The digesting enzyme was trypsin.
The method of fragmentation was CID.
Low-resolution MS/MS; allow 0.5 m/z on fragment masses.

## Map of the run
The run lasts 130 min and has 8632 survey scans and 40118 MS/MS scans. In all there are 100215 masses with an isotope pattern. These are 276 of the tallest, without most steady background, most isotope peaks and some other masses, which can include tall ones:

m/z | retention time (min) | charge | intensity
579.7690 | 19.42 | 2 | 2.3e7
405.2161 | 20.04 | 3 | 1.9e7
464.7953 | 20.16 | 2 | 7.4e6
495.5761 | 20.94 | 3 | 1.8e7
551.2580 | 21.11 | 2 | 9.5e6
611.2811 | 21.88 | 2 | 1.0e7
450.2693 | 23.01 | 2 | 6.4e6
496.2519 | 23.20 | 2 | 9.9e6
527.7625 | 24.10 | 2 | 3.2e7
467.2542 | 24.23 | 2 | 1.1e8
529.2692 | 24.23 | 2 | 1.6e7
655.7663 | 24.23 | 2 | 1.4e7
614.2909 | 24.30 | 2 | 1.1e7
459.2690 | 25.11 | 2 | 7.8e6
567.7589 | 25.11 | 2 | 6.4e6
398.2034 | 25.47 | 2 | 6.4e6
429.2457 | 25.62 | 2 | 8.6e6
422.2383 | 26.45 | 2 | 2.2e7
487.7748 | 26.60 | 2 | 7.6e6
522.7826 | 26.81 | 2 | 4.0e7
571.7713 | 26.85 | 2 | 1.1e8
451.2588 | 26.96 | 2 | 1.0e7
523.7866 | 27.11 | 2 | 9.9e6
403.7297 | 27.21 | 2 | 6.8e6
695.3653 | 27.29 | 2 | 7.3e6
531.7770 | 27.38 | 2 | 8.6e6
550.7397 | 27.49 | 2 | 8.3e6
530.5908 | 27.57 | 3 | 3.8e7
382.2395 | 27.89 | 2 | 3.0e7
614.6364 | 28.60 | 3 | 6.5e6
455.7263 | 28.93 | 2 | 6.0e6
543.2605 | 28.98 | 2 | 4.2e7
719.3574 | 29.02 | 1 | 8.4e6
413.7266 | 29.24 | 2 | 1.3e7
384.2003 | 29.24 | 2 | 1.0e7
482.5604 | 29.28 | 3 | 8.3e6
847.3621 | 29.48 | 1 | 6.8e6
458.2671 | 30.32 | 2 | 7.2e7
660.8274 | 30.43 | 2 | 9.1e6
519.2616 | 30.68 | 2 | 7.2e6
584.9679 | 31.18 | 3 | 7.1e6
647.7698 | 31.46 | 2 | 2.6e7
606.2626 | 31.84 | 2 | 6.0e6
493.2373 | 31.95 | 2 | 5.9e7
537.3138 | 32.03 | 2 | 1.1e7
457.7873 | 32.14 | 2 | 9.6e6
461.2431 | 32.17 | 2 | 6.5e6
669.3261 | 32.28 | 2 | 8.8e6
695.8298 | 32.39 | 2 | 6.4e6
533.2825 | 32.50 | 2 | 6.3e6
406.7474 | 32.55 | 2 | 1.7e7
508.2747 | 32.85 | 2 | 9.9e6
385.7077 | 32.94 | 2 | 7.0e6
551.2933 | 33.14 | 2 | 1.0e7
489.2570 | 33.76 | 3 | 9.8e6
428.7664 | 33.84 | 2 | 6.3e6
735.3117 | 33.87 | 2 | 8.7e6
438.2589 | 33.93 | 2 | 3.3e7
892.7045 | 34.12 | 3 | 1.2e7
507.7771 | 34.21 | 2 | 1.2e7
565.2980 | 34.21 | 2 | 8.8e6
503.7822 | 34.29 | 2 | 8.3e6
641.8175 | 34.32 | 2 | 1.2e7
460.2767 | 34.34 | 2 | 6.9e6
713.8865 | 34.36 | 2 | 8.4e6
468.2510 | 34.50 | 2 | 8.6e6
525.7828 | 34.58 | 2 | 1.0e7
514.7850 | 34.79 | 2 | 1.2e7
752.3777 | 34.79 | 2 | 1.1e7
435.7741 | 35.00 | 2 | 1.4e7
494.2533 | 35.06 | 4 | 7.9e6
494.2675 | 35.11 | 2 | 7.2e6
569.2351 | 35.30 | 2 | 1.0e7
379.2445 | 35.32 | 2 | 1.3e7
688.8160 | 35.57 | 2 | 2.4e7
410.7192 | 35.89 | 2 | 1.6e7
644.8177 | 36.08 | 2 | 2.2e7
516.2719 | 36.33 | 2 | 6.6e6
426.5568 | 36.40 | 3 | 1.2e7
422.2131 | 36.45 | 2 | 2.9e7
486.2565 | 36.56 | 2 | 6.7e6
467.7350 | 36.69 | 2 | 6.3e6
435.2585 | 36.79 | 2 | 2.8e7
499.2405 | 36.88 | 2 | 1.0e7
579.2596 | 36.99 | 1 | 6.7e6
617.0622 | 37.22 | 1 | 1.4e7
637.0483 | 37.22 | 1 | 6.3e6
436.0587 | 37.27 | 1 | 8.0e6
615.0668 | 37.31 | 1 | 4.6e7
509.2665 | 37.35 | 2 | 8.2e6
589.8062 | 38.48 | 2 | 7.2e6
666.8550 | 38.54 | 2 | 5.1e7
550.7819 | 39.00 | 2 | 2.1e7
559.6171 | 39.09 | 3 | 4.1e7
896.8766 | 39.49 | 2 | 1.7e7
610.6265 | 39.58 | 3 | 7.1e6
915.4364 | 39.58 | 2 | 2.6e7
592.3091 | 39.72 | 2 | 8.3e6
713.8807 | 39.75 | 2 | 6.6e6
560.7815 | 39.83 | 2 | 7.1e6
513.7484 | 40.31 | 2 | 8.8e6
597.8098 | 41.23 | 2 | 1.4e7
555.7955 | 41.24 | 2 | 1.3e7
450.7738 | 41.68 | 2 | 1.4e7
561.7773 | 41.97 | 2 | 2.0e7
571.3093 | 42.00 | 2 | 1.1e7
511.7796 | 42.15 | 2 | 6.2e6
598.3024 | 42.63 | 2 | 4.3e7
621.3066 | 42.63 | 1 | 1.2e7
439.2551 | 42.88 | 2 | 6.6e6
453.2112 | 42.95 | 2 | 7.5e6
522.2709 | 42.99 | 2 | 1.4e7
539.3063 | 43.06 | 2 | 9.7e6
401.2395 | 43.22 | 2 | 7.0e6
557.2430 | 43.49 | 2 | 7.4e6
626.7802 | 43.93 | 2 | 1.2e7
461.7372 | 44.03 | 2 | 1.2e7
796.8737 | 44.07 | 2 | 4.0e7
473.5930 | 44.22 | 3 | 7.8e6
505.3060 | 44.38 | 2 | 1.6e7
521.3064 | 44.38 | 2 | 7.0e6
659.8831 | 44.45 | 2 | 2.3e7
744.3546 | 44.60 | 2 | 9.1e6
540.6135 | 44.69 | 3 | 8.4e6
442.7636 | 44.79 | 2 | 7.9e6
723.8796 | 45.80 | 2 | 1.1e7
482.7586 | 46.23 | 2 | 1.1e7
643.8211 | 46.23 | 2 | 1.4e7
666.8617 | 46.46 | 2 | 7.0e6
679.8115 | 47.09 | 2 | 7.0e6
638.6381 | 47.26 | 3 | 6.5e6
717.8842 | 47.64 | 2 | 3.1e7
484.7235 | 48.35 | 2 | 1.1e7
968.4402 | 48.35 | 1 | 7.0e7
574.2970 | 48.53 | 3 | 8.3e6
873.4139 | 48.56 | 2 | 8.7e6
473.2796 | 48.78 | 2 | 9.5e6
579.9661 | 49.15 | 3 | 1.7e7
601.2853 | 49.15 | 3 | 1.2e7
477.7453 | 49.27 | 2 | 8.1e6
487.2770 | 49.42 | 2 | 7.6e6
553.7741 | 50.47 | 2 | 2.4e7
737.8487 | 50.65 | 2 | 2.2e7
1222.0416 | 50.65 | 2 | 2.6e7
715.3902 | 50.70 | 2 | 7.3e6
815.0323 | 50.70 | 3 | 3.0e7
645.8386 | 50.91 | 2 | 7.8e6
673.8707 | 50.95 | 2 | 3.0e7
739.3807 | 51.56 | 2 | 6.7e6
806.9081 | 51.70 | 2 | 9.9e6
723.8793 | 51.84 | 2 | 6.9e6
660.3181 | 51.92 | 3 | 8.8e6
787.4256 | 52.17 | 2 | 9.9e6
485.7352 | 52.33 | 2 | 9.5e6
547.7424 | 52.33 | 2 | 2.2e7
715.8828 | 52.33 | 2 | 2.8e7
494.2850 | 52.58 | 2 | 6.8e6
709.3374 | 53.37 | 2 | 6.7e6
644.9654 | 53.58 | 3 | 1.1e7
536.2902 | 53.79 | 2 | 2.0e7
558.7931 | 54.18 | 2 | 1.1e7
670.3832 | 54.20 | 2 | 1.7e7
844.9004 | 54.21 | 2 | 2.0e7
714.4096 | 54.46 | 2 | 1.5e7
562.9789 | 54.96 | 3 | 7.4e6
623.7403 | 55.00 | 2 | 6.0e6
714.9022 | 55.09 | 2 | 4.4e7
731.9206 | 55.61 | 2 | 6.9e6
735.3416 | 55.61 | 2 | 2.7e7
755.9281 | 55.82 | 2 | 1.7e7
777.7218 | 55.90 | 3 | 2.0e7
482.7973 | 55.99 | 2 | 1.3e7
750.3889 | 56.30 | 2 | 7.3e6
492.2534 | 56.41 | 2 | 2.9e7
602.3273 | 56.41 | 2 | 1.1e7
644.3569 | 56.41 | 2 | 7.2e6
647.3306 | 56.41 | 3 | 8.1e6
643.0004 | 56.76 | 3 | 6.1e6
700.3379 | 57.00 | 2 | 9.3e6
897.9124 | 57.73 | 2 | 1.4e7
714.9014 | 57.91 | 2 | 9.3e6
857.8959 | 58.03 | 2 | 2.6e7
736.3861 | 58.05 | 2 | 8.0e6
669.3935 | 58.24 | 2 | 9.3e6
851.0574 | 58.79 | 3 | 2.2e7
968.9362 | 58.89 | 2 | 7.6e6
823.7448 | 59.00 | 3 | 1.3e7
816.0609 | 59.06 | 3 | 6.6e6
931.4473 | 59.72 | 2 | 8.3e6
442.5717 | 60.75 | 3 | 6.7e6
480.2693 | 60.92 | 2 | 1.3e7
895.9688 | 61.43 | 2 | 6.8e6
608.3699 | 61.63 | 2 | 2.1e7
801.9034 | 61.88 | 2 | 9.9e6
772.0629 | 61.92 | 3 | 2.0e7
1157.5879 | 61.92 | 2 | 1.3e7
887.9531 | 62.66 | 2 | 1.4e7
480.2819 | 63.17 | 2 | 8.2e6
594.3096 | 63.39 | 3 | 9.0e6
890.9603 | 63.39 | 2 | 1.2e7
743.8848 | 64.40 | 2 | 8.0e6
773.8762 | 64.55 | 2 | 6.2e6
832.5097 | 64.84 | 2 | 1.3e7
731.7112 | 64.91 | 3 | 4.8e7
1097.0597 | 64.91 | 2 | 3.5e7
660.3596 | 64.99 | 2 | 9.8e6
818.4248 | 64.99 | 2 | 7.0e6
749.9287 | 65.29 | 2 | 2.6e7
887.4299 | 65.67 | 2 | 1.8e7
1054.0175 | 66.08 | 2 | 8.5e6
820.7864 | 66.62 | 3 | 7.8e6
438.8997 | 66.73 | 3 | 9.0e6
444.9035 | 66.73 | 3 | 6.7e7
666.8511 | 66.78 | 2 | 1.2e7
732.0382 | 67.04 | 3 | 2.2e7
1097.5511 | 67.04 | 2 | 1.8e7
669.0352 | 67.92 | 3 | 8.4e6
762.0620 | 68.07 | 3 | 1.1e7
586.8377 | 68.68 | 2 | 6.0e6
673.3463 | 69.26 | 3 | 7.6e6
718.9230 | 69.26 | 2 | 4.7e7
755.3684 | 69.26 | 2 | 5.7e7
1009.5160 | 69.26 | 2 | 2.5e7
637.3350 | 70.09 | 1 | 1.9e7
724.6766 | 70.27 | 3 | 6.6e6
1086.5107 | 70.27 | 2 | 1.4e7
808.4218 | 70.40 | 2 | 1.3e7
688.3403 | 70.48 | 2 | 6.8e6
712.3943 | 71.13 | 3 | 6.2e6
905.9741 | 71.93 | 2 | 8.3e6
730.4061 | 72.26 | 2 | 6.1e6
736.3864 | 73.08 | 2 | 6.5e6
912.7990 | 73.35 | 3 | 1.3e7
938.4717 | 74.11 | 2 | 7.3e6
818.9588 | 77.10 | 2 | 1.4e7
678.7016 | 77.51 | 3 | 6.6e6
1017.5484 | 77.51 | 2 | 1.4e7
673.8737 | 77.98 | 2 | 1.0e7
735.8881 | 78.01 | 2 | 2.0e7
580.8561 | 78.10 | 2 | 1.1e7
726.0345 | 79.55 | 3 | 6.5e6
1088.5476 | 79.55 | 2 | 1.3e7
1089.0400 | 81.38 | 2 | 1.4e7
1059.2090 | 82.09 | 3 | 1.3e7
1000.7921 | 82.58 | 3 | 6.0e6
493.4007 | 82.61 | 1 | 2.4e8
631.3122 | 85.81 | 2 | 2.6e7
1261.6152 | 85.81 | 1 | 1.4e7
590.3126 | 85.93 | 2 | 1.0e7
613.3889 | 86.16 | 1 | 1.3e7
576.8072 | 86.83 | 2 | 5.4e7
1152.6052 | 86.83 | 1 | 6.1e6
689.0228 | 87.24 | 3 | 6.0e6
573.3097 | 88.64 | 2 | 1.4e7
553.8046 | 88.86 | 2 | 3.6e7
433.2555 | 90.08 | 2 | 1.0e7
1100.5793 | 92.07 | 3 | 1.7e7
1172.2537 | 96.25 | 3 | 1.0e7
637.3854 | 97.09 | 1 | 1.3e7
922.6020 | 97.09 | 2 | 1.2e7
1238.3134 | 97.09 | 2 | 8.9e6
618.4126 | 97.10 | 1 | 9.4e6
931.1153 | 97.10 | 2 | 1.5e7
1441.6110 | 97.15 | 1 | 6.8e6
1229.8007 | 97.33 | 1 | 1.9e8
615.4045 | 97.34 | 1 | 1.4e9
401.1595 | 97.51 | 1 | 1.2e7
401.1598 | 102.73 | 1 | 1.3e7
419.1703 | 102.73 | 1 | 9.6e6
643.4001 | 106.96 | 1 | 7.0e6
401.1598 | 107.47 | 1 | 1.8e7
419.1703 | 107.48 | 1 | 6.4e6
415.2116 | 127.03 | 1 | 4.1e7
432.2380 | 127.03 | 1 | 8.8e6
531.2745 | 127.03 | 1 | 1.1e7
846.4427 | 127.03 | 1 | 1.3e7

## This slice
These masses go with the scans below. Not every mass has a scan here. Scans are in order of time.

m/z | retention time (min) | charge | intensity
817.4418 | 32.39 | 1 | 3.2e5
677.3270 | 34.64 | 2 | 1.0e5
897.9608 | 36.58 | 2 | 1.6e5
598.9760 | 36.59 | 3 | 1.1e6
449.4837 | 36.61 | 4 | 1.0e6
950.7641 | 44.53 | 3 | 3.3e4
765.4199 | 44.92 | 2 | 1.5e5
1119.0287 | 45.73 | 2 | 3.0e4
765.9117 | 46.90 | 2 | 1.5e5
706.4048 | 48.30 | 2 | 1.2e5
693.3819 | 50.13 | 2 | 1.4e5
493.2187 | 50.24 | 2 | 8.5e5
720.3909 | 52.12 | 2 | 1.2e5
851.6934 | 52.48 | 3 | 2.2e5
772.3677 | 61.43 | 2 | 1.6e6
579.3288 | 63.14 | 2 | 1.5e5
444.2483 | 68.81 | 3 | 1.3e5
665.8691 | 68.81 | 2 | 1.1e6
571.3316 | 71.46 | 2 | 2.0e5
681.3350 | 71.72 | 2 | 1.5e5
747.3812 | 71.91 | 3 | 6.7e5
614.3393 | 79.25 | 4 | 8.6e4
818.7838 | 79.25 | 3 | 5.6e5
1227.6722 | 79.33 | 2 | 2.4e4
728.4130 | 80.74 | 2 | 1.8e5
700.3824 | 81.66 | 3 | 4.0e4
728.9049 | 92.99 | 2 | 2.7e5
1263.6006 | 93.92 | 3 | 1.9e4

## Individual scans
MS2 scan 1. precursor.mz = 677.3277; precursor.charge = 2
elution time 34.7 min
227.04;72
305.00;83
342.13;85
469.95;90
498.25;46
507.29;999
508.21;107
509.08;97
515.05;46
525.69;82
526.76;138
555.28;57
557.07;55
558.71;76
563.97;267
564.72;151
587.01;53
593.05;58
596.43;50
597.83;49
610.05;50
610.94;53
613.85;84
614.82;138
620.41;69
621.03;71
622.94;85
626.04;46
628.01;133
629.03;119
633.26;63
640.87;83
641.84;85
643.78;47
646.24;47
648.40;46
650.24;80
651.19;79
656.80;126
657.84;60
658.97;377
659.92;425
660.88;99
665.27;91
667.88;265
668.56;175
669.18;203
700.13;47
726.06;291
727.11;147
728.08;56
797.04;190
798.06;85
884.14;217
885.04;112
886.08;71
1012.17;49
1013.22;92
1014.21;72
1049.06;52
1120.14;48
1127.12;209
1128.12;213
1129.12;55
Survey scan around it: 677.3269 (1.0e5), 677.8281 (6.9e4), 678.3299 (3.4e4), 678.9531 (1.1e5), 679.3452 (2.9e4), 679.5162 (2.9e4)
ID: ILDQSAGC[Carbamidomethyl]GFASK (firm)
Peak labels: b2 227.04 | y3 305.00 | b3 342.13 | b4 469.95 | b5 557.07 | y11++ 563.97 | b6-H2O 610.05 | b6-NH3 610.94 | b6 628.01 | y6 669.18 | y7 726.06 | y7 isotope 727.11 | y8 797.04 | y8 isotope 798.06 | y9 884.14 | y9 isotope 885.04 | y10 1012.17 | b10 1049.06 | b11 1120.14 | y11 1127.12

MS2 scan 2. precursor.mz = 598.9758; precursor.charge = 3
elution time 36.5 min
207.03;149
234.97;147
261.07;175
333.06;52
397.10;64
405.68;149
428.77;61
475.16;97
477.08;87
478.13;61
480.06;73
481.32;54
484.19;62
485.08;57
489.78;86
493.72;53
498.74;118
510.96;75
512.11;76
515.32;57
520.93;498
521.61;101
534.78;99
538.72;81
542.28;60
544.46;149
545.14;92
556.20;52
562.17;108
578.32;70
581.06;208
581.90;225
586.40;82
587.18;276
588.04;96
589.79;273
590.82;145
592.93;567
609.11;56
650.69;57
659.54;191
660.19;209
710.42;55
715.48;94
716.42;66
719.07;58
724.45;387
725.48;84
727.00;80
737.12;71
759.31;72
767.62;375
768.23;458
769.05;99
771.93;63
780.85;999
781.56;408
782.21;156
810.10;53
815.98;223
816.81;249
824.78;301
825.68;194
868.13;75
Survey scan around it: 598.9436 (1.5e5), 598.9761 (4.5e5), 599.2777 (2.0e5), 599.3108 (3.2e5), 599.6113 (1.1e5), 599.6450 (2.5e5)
ID: YALELHIVHQSQDNK (firm)
Peak labels: a2 207.03 | b2 234.97 | y2 261.07 | y7++ 428.77 | b4 477.08 | y13+++ 520.93 | y9++ 534.78 | b9++ 538.72 | prec-H2O+++ 592.93 | y11++ 660.19 | b12++ 710.42 | y12++ 724.45 | b13++ 768.23 | y13++ 780.85 | b14++ 824.78

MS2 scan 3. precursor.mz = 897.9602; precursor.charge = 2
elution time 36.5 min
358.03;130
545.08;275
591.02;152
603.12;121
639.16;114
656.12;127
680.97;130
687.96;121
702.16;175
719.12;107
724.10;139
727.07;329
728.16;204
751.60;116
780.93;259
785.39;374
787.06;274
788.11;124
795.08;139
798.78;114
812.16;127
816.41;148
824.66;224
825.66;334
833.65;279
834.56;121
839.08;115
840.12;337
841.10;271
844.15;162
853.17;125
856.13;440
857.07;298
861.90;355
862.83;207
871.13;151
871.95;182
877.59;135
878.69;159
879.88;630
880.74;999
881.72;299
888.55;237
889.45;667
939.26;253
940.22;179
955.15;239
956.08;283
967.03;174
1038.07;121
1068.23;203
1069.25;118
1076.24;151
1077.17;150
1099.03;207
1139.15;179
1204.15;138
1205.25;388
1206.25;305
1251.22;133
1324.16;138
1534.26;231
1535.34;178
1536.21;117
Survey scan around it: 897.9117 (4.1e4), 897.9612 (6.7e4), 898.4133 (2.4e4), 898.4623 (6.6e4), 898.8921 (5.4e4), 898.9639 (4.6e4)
The same neutral mass as scan 2, in a different charge state and at about the same time. Shared peaks include that scan's b14++, y12++ and y13++.
ID: YALELHIVHQSQDNK (firm)
Peak labels: y5 591.02 | y6 719.12 | y12++ 724.10 | b6 727.07 | y13++ 780.93 | a7 812.16 | y14++ 816.41 | b14++ 824.66 | y7-NH3 839.08 | b7 840.12 | y7 856.13 | y7 isotope 857.07 | prec-H2O++ 888.55 | b8 939.26 | b8 isotope 940.22 | y8 955.15 | y9 1068.23 | y9 isotope 1069.25 | b9 1076.24 | y10 1205.25 | y10 isotope 1206.25

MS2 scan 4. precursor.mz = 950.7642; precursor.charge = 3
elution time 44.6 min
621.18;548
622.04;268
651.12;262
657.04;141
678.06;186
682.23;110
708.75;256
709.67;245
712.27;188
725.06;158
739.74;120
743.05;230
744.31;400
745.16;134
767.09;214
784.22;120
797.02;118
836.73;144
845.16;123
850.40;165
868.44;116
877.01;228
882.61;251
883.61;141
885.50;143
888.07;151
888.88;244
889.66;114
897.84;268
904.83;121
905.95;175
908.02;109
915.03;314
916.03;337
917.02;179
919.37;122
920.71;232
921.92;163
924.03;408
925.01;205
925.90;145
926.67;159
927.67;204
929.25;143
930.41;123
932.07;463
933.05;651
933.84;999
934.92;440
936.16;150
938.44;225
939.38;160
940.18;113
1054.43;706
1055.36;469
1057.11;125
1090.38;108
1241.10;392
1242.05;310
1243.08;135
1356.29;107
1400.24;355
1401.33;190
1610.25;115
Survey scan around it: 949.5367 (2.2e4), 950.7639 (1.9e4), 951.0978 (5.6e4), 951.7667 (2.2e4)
ID: SVPSGEDAPLPTGSSLNPSTGDSSSSSSDK (tentative)
Peak labels: y13++ 621.18 | y8 784.22 | y18++ 850.40 | y10-H2O 938.44 | y10-H2O isotope 939.38 | y22++ 1054.43 | y23++ 1090.38

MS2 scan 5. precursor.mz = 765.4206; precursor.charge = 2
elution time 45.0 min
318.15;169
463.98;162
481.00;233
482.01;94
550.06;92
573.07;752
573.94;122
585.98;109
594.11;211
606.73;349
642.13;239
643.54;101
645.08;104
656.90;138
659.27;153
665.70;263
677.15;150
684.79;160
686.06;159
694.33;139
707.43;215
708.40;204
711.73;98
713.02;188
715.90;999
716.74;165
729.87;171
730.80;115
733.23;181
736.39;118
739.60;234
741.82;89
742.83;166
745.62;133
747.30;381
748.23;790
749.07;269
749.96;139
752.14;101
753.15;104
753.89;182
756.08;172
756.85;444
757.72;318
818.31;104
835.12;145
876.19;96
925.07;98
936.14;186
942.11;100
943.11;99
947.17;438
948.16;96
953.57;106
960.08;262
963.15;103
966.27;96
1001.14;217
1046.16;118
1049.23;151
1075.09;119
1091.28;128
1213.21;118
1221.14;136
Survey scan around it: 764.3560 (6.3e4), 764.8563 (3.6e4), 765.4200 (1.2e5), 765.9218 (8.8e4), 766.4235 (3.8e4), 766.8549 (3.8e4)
ID: VPLEQQQLLYNGK (firm)
Peak labels: y3 318.15 | y4 481.00 | y4 isotope 482.01 | b5-NH3 550.06 | y5 594.11 | b6-H2O 677.15 | y6 707.43 | y12++ 715.90 | y7-NH3 818.31 | y7 835.12 | b8 936.14 | y8 963.15 | b9 1049.23 | y9 1091.28

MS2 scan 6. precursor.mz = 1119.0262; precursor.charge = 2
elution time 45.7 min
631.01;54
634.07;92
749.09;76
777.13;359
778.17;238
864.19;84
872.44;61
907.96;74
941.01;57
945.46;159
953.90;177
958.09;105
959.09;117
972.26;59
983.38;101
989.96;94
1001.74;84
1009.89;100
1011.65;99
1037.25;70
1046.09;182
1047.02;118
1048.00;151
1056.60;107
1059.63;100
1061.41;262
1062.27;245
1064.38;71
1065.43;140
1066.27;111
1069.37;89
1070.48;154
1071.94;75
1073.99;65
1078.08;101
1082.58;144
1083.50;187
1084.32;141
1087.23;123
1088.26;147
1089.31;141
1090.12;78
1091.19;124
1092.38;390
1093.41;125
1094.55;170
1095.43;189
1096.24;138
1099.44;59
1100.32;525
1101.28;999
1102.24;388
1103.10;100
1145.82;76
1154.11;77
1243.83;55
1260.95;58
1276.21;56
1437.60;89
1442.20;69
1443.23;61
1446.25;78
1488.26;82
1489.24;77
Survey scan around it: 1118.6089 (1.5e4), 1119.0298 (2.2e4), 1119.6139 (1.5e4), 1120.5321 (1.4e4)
ID: DGVLIC[Carbamidomethyl]HHDVNLDDTSDIAK (good)
Peak labels: y8 864.19 | y17++ 983.38

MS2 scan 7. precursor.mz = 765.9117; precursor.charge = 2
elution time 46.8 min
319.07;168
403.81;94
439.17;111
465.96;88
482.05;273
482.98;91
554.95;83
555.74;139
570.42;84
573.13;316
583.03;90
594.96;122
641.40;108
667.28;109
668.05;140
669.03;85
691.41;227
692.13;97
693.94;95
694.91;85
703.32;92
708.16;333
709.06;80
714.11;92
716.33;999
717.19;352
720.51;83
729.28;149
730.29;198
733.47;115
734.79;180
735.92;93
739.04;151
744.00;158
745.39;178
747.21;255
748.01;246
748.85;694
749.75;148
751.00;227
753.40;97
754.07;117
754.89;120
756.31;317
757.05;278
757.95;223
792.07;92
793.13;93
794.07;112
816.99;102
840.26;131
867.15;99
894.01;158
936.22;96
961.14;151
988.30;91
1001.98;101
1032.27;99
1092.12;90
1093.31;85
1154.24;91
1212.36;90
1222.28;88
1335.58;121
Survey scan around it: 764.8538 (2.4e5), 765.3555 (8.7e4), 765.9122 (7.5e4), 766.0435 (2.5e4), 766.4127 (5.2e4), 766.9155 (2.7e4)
ID: VPLEQQQLLYN[Deamidated]GK (fair)
Peak labels: y3 319.07 | b4 439.17 | y4 482.05 | y4 isotope 482.98 | y6 708.16 | y6 isotope 709.06 | y12++ 716.33 | prec-H2O++ 757.05 | b8 936.22 | b10 1212.36

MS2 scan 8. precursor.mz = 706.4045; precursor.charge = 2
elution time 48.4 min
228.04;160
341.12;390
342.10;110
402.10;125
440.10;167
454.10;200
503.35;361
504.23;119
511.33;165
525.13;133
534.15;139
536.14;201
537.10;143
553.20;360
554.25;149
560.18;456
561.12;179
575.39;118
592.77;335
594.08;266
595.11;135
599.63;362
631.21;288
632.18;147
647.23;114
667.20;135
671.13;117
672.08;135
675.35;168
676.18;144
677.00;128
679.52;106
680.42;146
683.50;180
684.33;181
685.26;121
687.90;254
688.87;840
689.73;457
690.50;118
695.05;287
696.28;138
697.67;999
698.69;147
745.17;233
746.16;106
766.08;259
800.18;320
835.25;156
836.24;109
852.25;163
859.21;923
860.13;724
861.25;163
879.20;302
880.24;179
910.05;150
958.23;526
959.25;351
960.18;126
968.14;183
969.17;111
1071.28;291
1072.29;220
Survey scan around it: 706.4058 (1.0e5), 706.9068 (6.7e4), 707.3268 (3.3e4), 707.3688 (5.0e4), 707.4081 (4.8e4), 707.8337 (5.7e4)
ID: LNILVNNAGTNIR (firm)
Peak labels: b2 228.04 | b3 341.12 | y3 402.10 | b4 454.10 | y4 503.35 | y4 isotope 504.23 | a5 525.13 | b5-NH3 or y10++ 536.14 | b5 553.20 | b5 isotope 554.25 | y5 560.18 | y5 isotope 561.12 | y11++ 592.77 | y6 631.21 | y6 isotope 632.18 | b6 667.20 | prec-H2O++ 697.67 | y7 745.17 | y7 isotope 746.16 | b8-NH3 835.25 | b8 852.25 | y8 859.21 | y9 958.23 | y9 isotope 959.25 | y10 1071.28 | y10 isotope 1072.29

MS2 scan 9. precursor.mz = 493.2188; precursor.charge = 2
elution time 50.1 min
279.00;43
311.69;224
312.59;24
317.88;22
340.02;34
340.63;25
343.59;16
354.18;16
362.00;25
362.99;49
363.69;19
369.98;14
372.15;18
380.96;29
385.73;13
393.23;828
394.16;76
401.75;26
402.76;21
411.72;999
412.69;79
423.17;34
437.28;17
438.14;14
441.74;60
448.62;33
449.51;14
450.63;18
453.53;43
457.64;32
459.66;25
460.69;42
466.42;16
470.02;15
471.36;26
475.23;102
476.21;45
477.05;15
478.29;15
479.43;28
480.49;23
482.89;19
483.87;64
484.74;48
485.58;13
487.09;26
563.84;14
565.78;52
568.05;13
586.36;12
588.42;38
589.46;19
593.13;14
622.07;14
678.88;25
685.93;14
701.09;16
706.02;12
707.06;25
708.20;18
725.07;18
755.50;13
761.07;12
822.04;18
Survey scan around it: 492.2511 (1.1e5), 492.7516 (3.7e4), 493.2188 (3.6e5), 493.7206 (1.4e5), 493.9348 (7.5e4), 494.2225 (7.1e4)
ID: no peptide assigned

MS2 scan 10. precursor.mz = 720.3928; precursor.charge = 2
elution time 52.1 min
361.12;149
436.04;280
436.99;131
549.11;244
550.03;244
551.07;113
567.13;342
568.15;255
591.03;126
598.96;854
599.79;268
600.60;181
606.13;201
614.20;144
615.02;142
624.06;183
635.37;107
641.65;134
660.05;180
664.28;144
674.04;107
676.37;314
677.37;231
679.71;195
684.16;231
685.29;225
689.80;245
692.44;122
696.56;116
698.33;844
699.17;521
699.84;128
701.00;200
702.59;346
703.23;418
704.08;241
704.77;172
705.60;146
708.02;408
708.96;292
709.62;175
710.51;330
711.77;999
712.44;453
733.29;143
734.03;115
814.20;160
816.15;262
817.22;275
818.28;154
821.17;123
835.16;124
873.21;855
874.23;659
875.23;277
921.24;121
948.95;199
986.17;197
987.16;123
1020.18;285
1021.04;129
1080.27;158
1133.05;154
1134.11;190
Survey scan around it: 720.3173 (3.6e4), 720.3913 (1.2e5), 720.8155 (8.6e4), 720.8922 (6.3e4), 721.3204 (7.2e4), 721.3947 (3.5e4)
ID: ENPLLGPSSDALVK (good)
Peak labels: b4-H2O 436.04 | b5-H2O 549.11 | b5 567.13 | y12++ 598.96 | b6-H2O 606.13 | y6-H2O 614.20 | b6 624.06 | b7-H2O 703.23 | b7-H2O isotope 704.08 | y8 816.15 | y9 873.21 | y10 986.17 | y10 isotope 987.16

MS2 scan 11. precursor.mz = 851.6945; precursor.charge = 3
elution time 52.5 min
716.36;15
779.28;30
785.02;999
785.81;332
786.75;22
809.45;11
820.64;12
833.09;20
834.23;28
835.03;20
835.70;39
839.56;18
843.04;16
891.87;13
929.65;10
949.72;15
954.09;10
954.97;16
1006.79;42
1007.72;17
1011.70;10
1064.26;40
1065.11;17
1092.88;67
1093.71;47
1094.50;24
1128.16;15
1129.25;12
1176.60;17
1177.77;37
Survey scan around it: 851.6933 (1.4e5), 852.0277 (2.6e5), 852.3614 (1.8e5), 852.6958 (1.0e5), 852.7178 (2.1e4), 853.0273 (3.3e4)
ID: EAPAGDDDDDLDLFGDETEEEKK (good)
Peak labels: y21+++ 785.02 | y17++ 1006.79 | y19++ 1092.88

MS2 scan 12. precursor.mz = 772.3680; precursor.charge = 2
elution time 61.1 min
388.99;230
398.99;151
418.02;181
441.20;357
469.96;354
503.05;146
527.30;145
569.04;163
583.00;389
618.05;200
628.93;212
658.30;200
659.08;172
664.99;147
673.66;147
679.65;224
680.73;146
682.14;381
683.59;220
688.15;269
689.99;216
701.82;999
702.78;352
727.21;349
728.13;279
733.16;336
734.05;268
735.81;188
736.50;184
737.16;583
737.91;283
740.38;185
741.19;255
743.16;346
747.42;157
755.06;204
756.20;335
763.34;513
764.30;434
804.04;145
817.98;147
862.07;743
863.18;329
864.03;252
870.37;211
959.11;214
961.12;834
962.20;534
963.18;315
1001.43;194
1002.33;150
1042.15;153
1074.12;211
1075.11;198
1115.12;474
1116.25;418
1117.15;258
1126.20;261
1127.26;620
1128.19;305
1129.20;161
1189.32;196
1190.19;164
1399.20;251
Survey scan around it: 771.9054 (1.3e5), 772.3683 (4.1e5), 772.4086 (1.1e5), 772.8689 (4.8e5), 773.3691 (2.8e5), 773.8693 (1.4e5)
ID: APWDIVEDDNEIK (firm)
Peak labels: y3 388.99 | b4 469.96 | y4 503.05 | b5 583.00 | y5 618.05 | b6 682.14 | y11++ 688.15 | y6 733.16 | y12++ 737.16 | prec-H2O++ 763.34 | y7 862.07 | y7 isotope 863.18 | y8 961.12 | y8 isotope 962.20 | y9 1074.12 | y10 1189.32 | y10 isotope 1190.19

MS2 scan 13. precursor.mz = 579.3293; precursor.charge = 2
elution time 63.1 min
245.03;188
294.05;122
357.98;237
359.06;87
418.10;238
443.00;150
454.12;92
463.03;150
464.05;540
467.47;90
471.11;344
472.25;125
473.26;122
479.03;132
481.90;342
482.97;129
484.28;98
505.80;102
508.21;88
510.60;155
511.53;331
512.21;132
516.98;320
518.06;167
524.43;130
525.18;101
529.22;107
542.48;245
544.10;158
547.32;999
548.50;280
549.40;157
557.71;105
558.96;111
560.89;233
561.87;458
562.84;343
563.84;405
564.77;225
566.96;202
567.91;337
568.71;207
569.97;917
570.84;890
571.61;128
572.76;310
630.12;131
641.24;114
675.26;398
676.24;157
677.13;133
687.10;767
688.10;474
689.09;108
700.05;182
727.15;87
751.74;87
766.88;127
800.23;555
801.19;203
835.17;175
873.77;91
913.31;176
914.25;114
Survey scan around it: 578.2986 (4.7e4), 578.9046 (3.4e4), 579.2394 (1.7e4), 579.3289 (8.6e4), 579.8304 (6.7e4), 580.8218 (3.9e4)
ID: M[Oxidation]PIIGLGVWR (firm)
Peak labels: b2 245.03 | b3 357.98 | a4 or y3-NH3 443.00 | b4 471.11 | b4 isotope 472.25 | y9++ 505.80 | y4 516.98 | prec-H2O++ 569.97 | y5 630.12 | b6 641.24 | y6 687.10 | y7 800.23 | y7 isotope 801.19 | y8 913.31 | y8 isotope 914.25

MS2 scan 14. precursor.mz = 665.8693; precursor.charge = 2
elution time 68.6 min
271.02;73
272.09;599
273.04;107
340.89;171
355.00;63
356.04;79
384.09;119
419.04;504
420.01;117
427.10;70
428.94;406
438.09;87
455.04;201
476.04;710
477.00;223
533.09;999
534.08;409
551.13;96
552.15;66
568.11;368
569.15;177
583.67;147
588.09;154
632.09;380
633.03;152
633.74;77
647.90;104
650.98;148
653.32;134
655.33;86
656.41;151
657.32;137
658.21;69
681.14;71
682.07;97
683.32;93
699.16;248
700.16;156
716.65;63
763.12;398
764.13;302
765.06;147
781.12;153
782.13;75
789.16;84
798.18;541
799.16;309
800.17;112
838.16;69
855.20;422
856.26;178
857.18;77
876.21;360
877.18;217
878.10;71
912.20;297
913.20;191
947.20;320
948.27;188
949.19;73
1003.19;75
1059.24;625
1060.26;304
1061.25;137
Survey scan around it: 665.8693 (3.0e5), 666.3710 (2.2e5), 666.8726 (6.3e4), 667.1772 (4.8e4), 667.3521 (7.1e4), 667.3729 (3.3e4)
ID: GVNIAIMVGGFPR (firm)
Peak labels: b3 271.02 | y2 272.09 | a4 356.04 | b4 384.09 | y3 419.04 | y3 isotope 420.01 | a5 427.10 | b5 455.04 | y4 476.04 | y4 isotope 477.00 | y5 533.09 | y5 isotope 534.08 | b6-NH3 551.13 | b6 568.11 | b6 isotope 569.15 | y6 632.09 | y6 isotope 633.03 | b7-H2O 681.14 | b7-NH3 682.07 | b7 699.16 | y7 763.12 | b8-NH3 781.12 | b8-NH3 isotope 782.13 | b8 798.18 | b8 isotope 799.16 | b9-NH3 838.16 | b9 855.20 | b9 isotope 856.26 | y8 876.21 | y8 isotope 877.18 | b10 912.20 | b10 isotope 913.20 | y9 947.20 | y9 isotope 948.27 | b11 1059.24

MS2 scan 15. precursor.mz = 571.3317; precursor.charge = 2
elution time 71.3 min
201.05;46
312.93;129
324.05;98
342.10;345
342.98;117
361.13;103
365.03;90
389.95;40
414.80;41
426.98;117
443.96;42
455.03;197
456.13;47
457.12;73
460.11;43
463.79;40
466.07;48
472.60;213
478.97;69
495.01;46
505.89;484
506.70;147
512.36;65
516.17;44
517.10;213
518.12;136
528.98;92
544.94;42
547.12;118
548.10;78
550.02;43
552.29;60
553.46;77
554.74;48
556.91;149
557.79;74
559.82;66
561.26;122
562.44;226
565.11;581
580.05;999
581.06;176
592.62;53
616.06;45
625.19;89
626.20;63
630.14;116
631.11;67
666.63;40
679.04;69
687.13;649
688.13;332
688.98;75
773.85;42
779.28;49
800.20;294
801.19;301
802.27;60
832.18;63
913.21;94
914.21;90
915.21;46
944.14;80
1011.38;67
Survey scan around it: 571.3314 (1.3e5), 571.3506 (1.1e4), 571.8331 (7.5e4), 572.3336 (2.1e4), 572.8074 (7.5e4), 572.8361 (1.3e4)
Relative to scan 13, the neutral mass is about 16.00 Da lighter. Recurring here: scan 13's y4, y5, y6, y7, y8 and y9++. Moved by the same mass: scan 13's b3 to 342.10, b4 to 455.03, b6 to 625.19.
ID: MPIIGLGVWR (firm)
Peak labels: b3-H2O 324.05 | b3 342.10 | y2 361.13 | a4 426.98 | b4 455.03 | b4 isotope 456.13 | y8++ 457.12 | y3 460.11 | y9++ 505.89 | y4 517.10 | prec-H2O++ 562.44 | b6 625.19 | y5 630.14 | y6 687.13 | y6 isotope 688.13 | y7 800.20 | y8 913.21

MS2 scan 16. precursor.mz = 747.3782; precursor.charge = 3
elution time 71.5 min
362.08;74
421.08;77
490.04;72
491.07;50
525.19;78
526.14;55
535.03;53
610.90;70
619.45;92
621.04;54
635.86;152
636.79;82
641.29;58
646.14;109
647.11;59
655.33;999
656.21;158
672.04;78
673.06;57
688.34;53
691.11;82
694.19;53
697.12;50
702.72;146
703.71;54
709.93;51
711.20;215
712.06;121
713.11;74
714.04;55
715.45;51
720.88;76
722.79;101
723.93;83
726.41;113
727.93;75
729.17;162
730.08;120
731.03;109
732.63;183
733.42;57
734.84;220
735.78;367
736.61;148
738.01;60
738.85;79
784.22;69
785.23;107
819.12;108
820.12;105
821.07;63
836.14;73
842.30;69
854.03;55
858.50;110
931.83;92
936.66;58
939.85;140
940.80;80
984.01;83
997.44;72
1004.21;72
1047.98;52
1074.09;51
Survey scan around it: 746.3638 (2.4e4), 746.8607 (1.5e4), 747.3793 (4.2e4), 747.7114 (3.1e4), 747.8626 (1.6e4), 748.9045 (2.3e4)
ID: FAEHNNLGSPVAALFFYSQK (firm)
Peak labels: y3 362.08 | b12++ 619.45 | y11++ 635.86 | b14++ 711.20 | b15++ 785.23 | b16++ 858.50 | b17++ 939.85

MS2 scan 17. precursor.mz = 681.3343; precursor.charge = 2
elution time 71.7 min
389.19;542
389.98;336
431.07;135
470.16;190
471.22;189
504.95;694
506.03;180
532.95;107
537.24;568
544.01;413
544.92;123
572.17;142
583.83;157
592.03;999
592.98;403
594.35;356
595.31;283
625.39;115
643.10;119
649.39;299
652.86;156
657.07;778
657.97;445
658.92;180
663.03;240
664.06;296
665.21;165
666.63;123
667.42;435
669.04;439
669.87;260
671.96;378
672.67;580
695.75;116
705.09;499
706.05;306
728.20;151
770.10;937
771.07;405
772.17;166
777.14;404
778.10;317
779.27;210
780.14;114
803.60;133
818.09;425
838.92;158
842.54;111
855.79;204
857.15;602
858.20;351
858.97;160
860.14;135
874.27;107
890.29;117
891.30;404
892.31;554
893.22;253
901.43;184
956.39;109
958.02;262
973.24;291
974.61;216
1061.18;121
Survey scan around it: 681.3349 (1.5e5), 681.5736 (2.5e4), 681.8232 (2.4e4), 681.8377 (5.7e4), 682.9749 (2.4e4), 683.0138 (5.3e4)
ID: [Acetyl]-MEQLLLSDNEK (firm)
Peak labels: y3 389.98 | b3 431.07 | y4 504.95 | y4 isotope 506.03 | b4 544.01 | b4 isotope 544.92 | y5 592.03 | y5 isotope 592.98 | b5 657.07 | prec-H2O++ 671.96 | y6 705.09 | b6 770.10 | b6 isotope 771.07 | y7 818.09 | b7 857.15 | b7 isotope 858.20

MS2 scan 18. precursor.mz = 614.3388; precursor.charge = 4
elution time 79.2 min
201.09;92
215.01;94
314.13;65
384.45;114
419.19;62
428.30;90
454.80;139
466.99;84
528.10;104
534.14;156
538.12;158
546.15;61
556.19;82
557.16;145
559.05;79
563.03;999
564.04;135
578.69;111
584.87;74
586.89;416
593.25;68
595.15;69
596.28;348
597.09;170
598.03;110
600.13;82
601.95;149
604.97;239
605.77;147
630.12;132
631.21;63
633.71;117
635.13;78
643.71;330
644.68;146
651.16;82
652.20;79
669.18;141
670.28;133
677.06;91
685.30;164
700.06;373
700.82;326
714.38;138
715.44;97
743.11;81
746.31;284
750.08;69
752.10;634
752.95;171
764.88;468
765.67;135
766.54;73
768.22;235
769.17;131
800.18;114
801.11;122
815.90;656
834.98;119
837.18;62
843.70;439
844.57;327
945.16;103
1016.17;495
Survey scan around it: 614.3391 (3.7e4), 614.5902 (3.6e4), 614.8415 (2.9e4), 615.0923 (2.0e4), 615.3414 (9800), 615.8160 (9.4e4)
ID: SLLLELVSAELNPETGSEKPTVK (firm)
Peak labels: b2 201.09 | b3 314.13 | y15+++ 534.14 | b5 556.19 | y16+++ 563.03 | b11++ 584.87 | y11++ 586.89 | y17+++ 596.28 | y12++ 643.71 | y21+++ 752.10 | y14++ 764.88 | y16++ 843.70

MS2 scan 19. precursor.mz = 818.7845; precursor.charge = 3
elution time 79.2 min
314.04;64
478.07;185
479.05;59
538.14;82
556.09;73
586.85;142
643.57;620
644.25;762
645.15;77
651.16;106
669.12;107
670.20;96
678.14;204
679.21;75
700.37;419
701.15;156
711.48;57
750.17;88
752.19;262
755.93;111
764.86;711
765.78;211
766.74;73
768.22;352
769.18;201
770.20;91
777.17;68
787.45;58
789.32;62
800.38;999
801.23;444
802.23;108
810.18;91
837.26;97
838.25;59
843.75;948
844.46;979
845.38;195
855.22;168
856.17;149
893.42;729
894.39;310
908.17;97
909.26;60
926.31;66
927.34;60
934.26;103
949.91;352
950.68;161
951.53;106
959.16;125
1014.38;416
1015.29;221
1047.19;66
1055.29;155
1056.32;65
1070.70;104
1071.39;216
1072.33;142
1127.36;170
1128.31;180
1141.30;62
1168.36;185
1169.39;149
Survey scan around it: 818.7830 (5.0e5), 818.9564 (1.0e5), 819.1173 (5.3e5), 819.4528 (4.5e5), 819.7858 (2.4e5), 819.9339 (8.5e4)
The same neutral mass as scan 18, at another charge and at about the same time. Recurring here: that scan's b3, b5, y11++, y14++, y16++ and y21+++.
ID: SLLLELVSAELNPETGSEKPTVK (firm)
Peak labels: b3 314.04 | b5-H2O or y10++ 538.14 | b5 556.09 | y11++ 586.85 | y12++ 644.25 | b6-H2O 651.16 | b6 669.12 | y13++ 700.37 | b7-H2O 750.17 | y21+++ 752.19 | y14++ 764.86 | b7 768.22 | b7 isotope 769.18 | y15++ 800.38 | b8-H2O 837.26 | b8-H2O isotope 838.25 | y16++ 843.75 | b8 855.22 | y17++ 893.42 | b9 926.31 | y18++ 949.91 | y19++ 1014.38 | b10 1055.29 | b10 isotope 1056.32 | y20++ 1071.39 | y21++ 1127.36 | b11 1168.36 | b11 isotope 1169.39

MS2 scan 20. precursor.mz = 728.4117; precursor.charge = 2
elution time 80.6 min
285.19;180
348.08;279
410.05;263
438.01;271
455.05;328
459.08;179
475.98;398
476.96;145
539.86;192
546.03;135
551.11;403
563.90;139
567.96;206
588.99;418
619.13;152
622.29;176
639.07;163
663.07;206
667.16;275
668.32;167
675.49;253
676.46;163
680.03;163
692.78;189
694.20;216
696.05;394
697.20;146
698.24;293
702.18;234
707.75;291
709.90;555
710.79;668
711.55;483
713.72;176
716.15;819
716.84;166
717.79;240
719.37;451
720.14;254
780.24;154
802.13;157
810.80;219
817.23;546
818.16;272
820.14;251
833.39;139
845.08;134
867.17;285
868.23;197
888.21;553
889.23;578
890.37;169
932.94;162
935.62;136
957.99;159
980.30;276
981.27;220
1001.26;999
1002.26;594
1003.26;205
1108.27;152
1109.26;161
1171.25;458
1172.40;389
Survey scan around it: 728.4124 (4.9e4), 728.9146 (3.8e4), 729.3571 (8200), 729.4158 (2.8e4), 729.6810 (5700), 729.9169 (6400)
ID: NGLGILADILQNSK (firm)
Peak labels: y3 348.08 | b5-NH3 438.01 | b5 455.05 | y4 475.98 | y4 isotope 476.96 | b6-NH3 551.11 | b6 567.96 | y5 588.99 | b7 639.07 | y6 702.18 | prec-H2O++ 719.37 | y7 817.23 | y7 isotope 818.16 | b9 867.17 | b9 isotope 868.23 | y8 888.21 | b10 980.30 | b10 isotope 981.27 | y9 1001.26 | y9 isotope 1002.26 | b11 1108.27 | y11 1171.25 | y11 isotope 1172.40

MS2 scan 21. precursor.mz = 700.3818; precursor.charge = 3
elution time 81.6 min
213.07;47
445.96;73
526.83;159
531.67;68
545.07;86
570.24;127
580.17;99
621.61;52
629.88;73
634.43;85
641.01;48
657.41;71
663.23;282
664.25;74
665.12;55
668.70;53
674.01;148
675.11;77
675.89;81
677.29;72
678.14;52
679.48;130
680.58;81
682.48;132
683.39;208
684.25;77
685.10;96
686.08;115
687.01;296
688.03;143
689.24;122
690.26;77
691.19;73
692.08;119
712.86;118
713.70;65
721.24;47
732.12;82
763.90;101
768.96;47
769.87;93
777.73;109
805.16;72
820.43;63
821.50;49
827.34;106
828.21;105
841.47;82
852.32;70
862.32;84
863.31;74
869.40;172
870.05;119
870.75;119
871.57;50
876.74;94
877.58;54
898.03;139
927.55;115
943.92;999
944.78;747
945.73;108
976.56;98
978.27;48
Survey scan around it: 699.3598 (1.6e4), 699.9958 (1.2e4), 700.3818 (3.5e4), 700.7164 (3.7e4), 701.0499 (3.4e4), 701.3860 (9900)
ID: LVYDALVWSSLHGLVVGDR (firm)
Peak labels: b2 213.07 | y10++ 526.83 | y11++ 570.24 | b6-H2O 657.41 | y15++ 805.16 | b15++ 827.34 | y8 852.32 | y16++ 862.32 | y17++ 943.92

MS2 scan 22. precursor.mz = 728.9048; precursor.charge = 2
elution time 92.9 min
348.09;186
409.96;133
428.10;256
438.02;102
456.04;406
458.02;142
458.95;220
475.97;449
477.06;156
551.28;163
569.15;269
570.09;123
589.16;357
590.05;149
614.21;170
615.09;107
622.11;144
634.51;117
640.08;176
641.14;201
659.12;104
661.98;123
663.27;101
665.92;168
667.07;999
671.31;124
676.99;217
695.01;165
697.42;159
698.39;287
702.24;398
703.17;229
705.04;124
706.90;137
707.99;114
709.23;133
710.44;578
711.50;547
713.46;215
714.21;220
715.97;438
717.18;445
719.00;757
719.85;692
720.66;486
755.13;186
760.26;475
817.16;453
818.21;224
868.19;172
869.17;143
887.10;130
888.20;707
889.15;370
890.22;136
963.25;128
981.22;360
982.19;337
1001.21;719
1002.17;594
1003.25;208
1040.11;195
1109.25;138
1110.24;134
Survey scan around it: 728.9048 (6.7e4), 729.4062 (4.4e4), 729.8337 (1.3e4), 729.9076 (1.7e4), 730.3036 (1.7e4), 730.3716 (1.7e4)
Compared with scan 20, this peptide measures about 0.99 Da heavier. Shared peaks include scan 20's y3, y4, y5, y6, y7, y8 and y9.
ID: N[Deamidated]GLGILADILQNSK (firm)
Peak labels: y3 348.09 | a5 428.10 | b5-H2O 438.02 | b5 456.04 | y4-H2O 458.02 | y4-NH3 458.95 | y4 475.97 | y4 isotope 477.06 | b6 569.15 | b6 isotope 570.09 | y5 589.16 | y5 isotope 590.05 | b7-H2O 622.11 | b7 640.08 | y13++ 671.31 | y6 702.24 | y6 isotope 703.17 | b8 755.13 | y7 817.16 | y7 isotope 818.21 | b9 868.19 | y8 888.20 | y8 isotope 889.15 | b10-H2O 963.25 | b10 981.22 | y9 1001.21 | b11 1109.25

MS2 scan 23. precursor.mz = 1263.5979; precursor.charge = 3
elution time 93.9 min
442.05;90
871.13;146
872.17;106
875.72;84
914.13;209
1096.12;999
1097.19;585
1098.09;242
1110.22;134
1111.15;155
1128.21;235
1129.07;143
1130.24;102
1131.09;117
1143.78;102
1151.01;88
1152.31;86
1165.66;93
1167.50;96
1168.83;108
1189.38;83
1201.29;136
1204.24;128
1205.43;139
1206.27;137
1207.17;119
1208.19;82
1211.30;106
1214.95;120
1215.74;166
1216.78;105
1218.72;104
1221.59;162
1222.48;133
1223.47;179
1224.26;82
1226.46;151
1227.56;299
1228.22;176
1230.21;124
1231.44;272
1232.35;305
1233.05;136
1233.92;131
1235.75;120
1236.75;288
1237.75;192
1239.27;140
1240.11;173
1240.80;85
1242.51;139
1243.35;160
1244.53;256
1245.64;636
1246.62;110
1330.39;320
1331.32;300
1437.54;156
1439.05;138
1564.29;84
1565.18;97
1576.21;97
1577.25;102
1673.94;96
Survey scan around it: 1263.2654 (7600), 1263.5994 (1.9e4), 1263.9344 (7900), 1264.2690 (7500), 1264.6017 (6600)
ID: SDPAAPVYITIGDGGNLEGLVYEMTQPQPDYSAYR picked at isotope +1 (tentative)
Peak labels: b5 442.05 | y7 871.13 | b9 or b19++ 914.13 | y9 1096.12 | y9 isotope 1097.19 | b11-H2O 1110.22 | b11 1128.21 | b11 isotope 1129.07 | y21++ 1215.74 | b24++ 1232.35 | y22++ 1244.53 | y24++ 1330.39 | y26++ 1437.54 | b30++ 1565.18 | y30++ 1673.94

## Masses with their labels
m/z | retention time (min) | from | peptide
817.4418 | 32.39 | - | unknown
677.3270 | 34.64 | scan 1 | ILDQSAGC[Carbamidomethyl]GFASK
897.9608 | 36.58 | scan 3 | YALELHIVHQSQDNK
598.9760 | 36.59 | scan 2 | YALELHIVHQSQDNK
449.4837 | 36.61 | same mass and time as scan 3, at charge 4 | YALELHIVHQSQDNK
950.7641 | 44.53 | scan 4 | SVPSGEDAPLPTGSSLNPSTGDSSSSSSDK (uncertain)
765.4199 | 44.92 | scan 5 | VPLEQQQLLYNGK
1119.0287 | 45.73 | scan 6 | DGVLIC[Carbamidomethyl]HHDVNLDDTSDIAK
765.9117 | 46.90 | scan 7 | VPLEQQQLLYN[Deamidated]GK (uncertain)
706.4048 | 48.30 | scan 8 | LNILVNNAGTNIR
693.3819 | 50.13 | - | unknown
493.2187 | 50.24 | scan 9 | unknown
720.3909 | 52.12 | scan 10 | ENPLLGPSSDALVK
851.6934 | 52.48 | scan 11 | EAPAGDDDDDLDLFGDETEEEKK
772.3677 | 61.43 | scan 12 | APWDIVEDDNEIK
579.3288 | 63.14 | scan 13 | M[Oxidation]PIIGLGVWR
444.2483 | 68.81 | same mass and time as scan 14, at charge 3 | GVNIAIMVGGFPR
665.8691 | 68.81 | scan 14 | GVNIAIMVGGFPR
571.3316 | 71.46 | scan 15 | MPIIGLGVWR
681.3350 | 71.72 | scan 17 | [Acetyl]-MEQLLLSDNEK
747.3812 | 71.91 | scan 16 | FAEHNNLGSPVAALFFYSQK
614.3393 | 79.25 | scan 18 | SLLLELVSAELNPETGSEKPTVK
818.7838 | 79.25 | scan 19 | SLLLELVSAELNPETGSEKPTVK
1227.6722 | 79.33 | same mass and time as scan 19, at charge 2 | SLLLELVSAELNPETGSEKPTVK
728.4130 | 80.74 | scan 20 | NGLGILADILQNSK
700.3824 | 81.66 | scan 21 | LVYDALVWSSLHGLVVGDR
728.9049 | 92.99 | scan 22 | N[Deamidated]GLGILADILQNSK
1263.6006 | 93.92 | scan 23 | SDPAAPVYITIGDGGNLEGLVYEMTQPQPDYSAYR picked at isotope +1 (uncertain)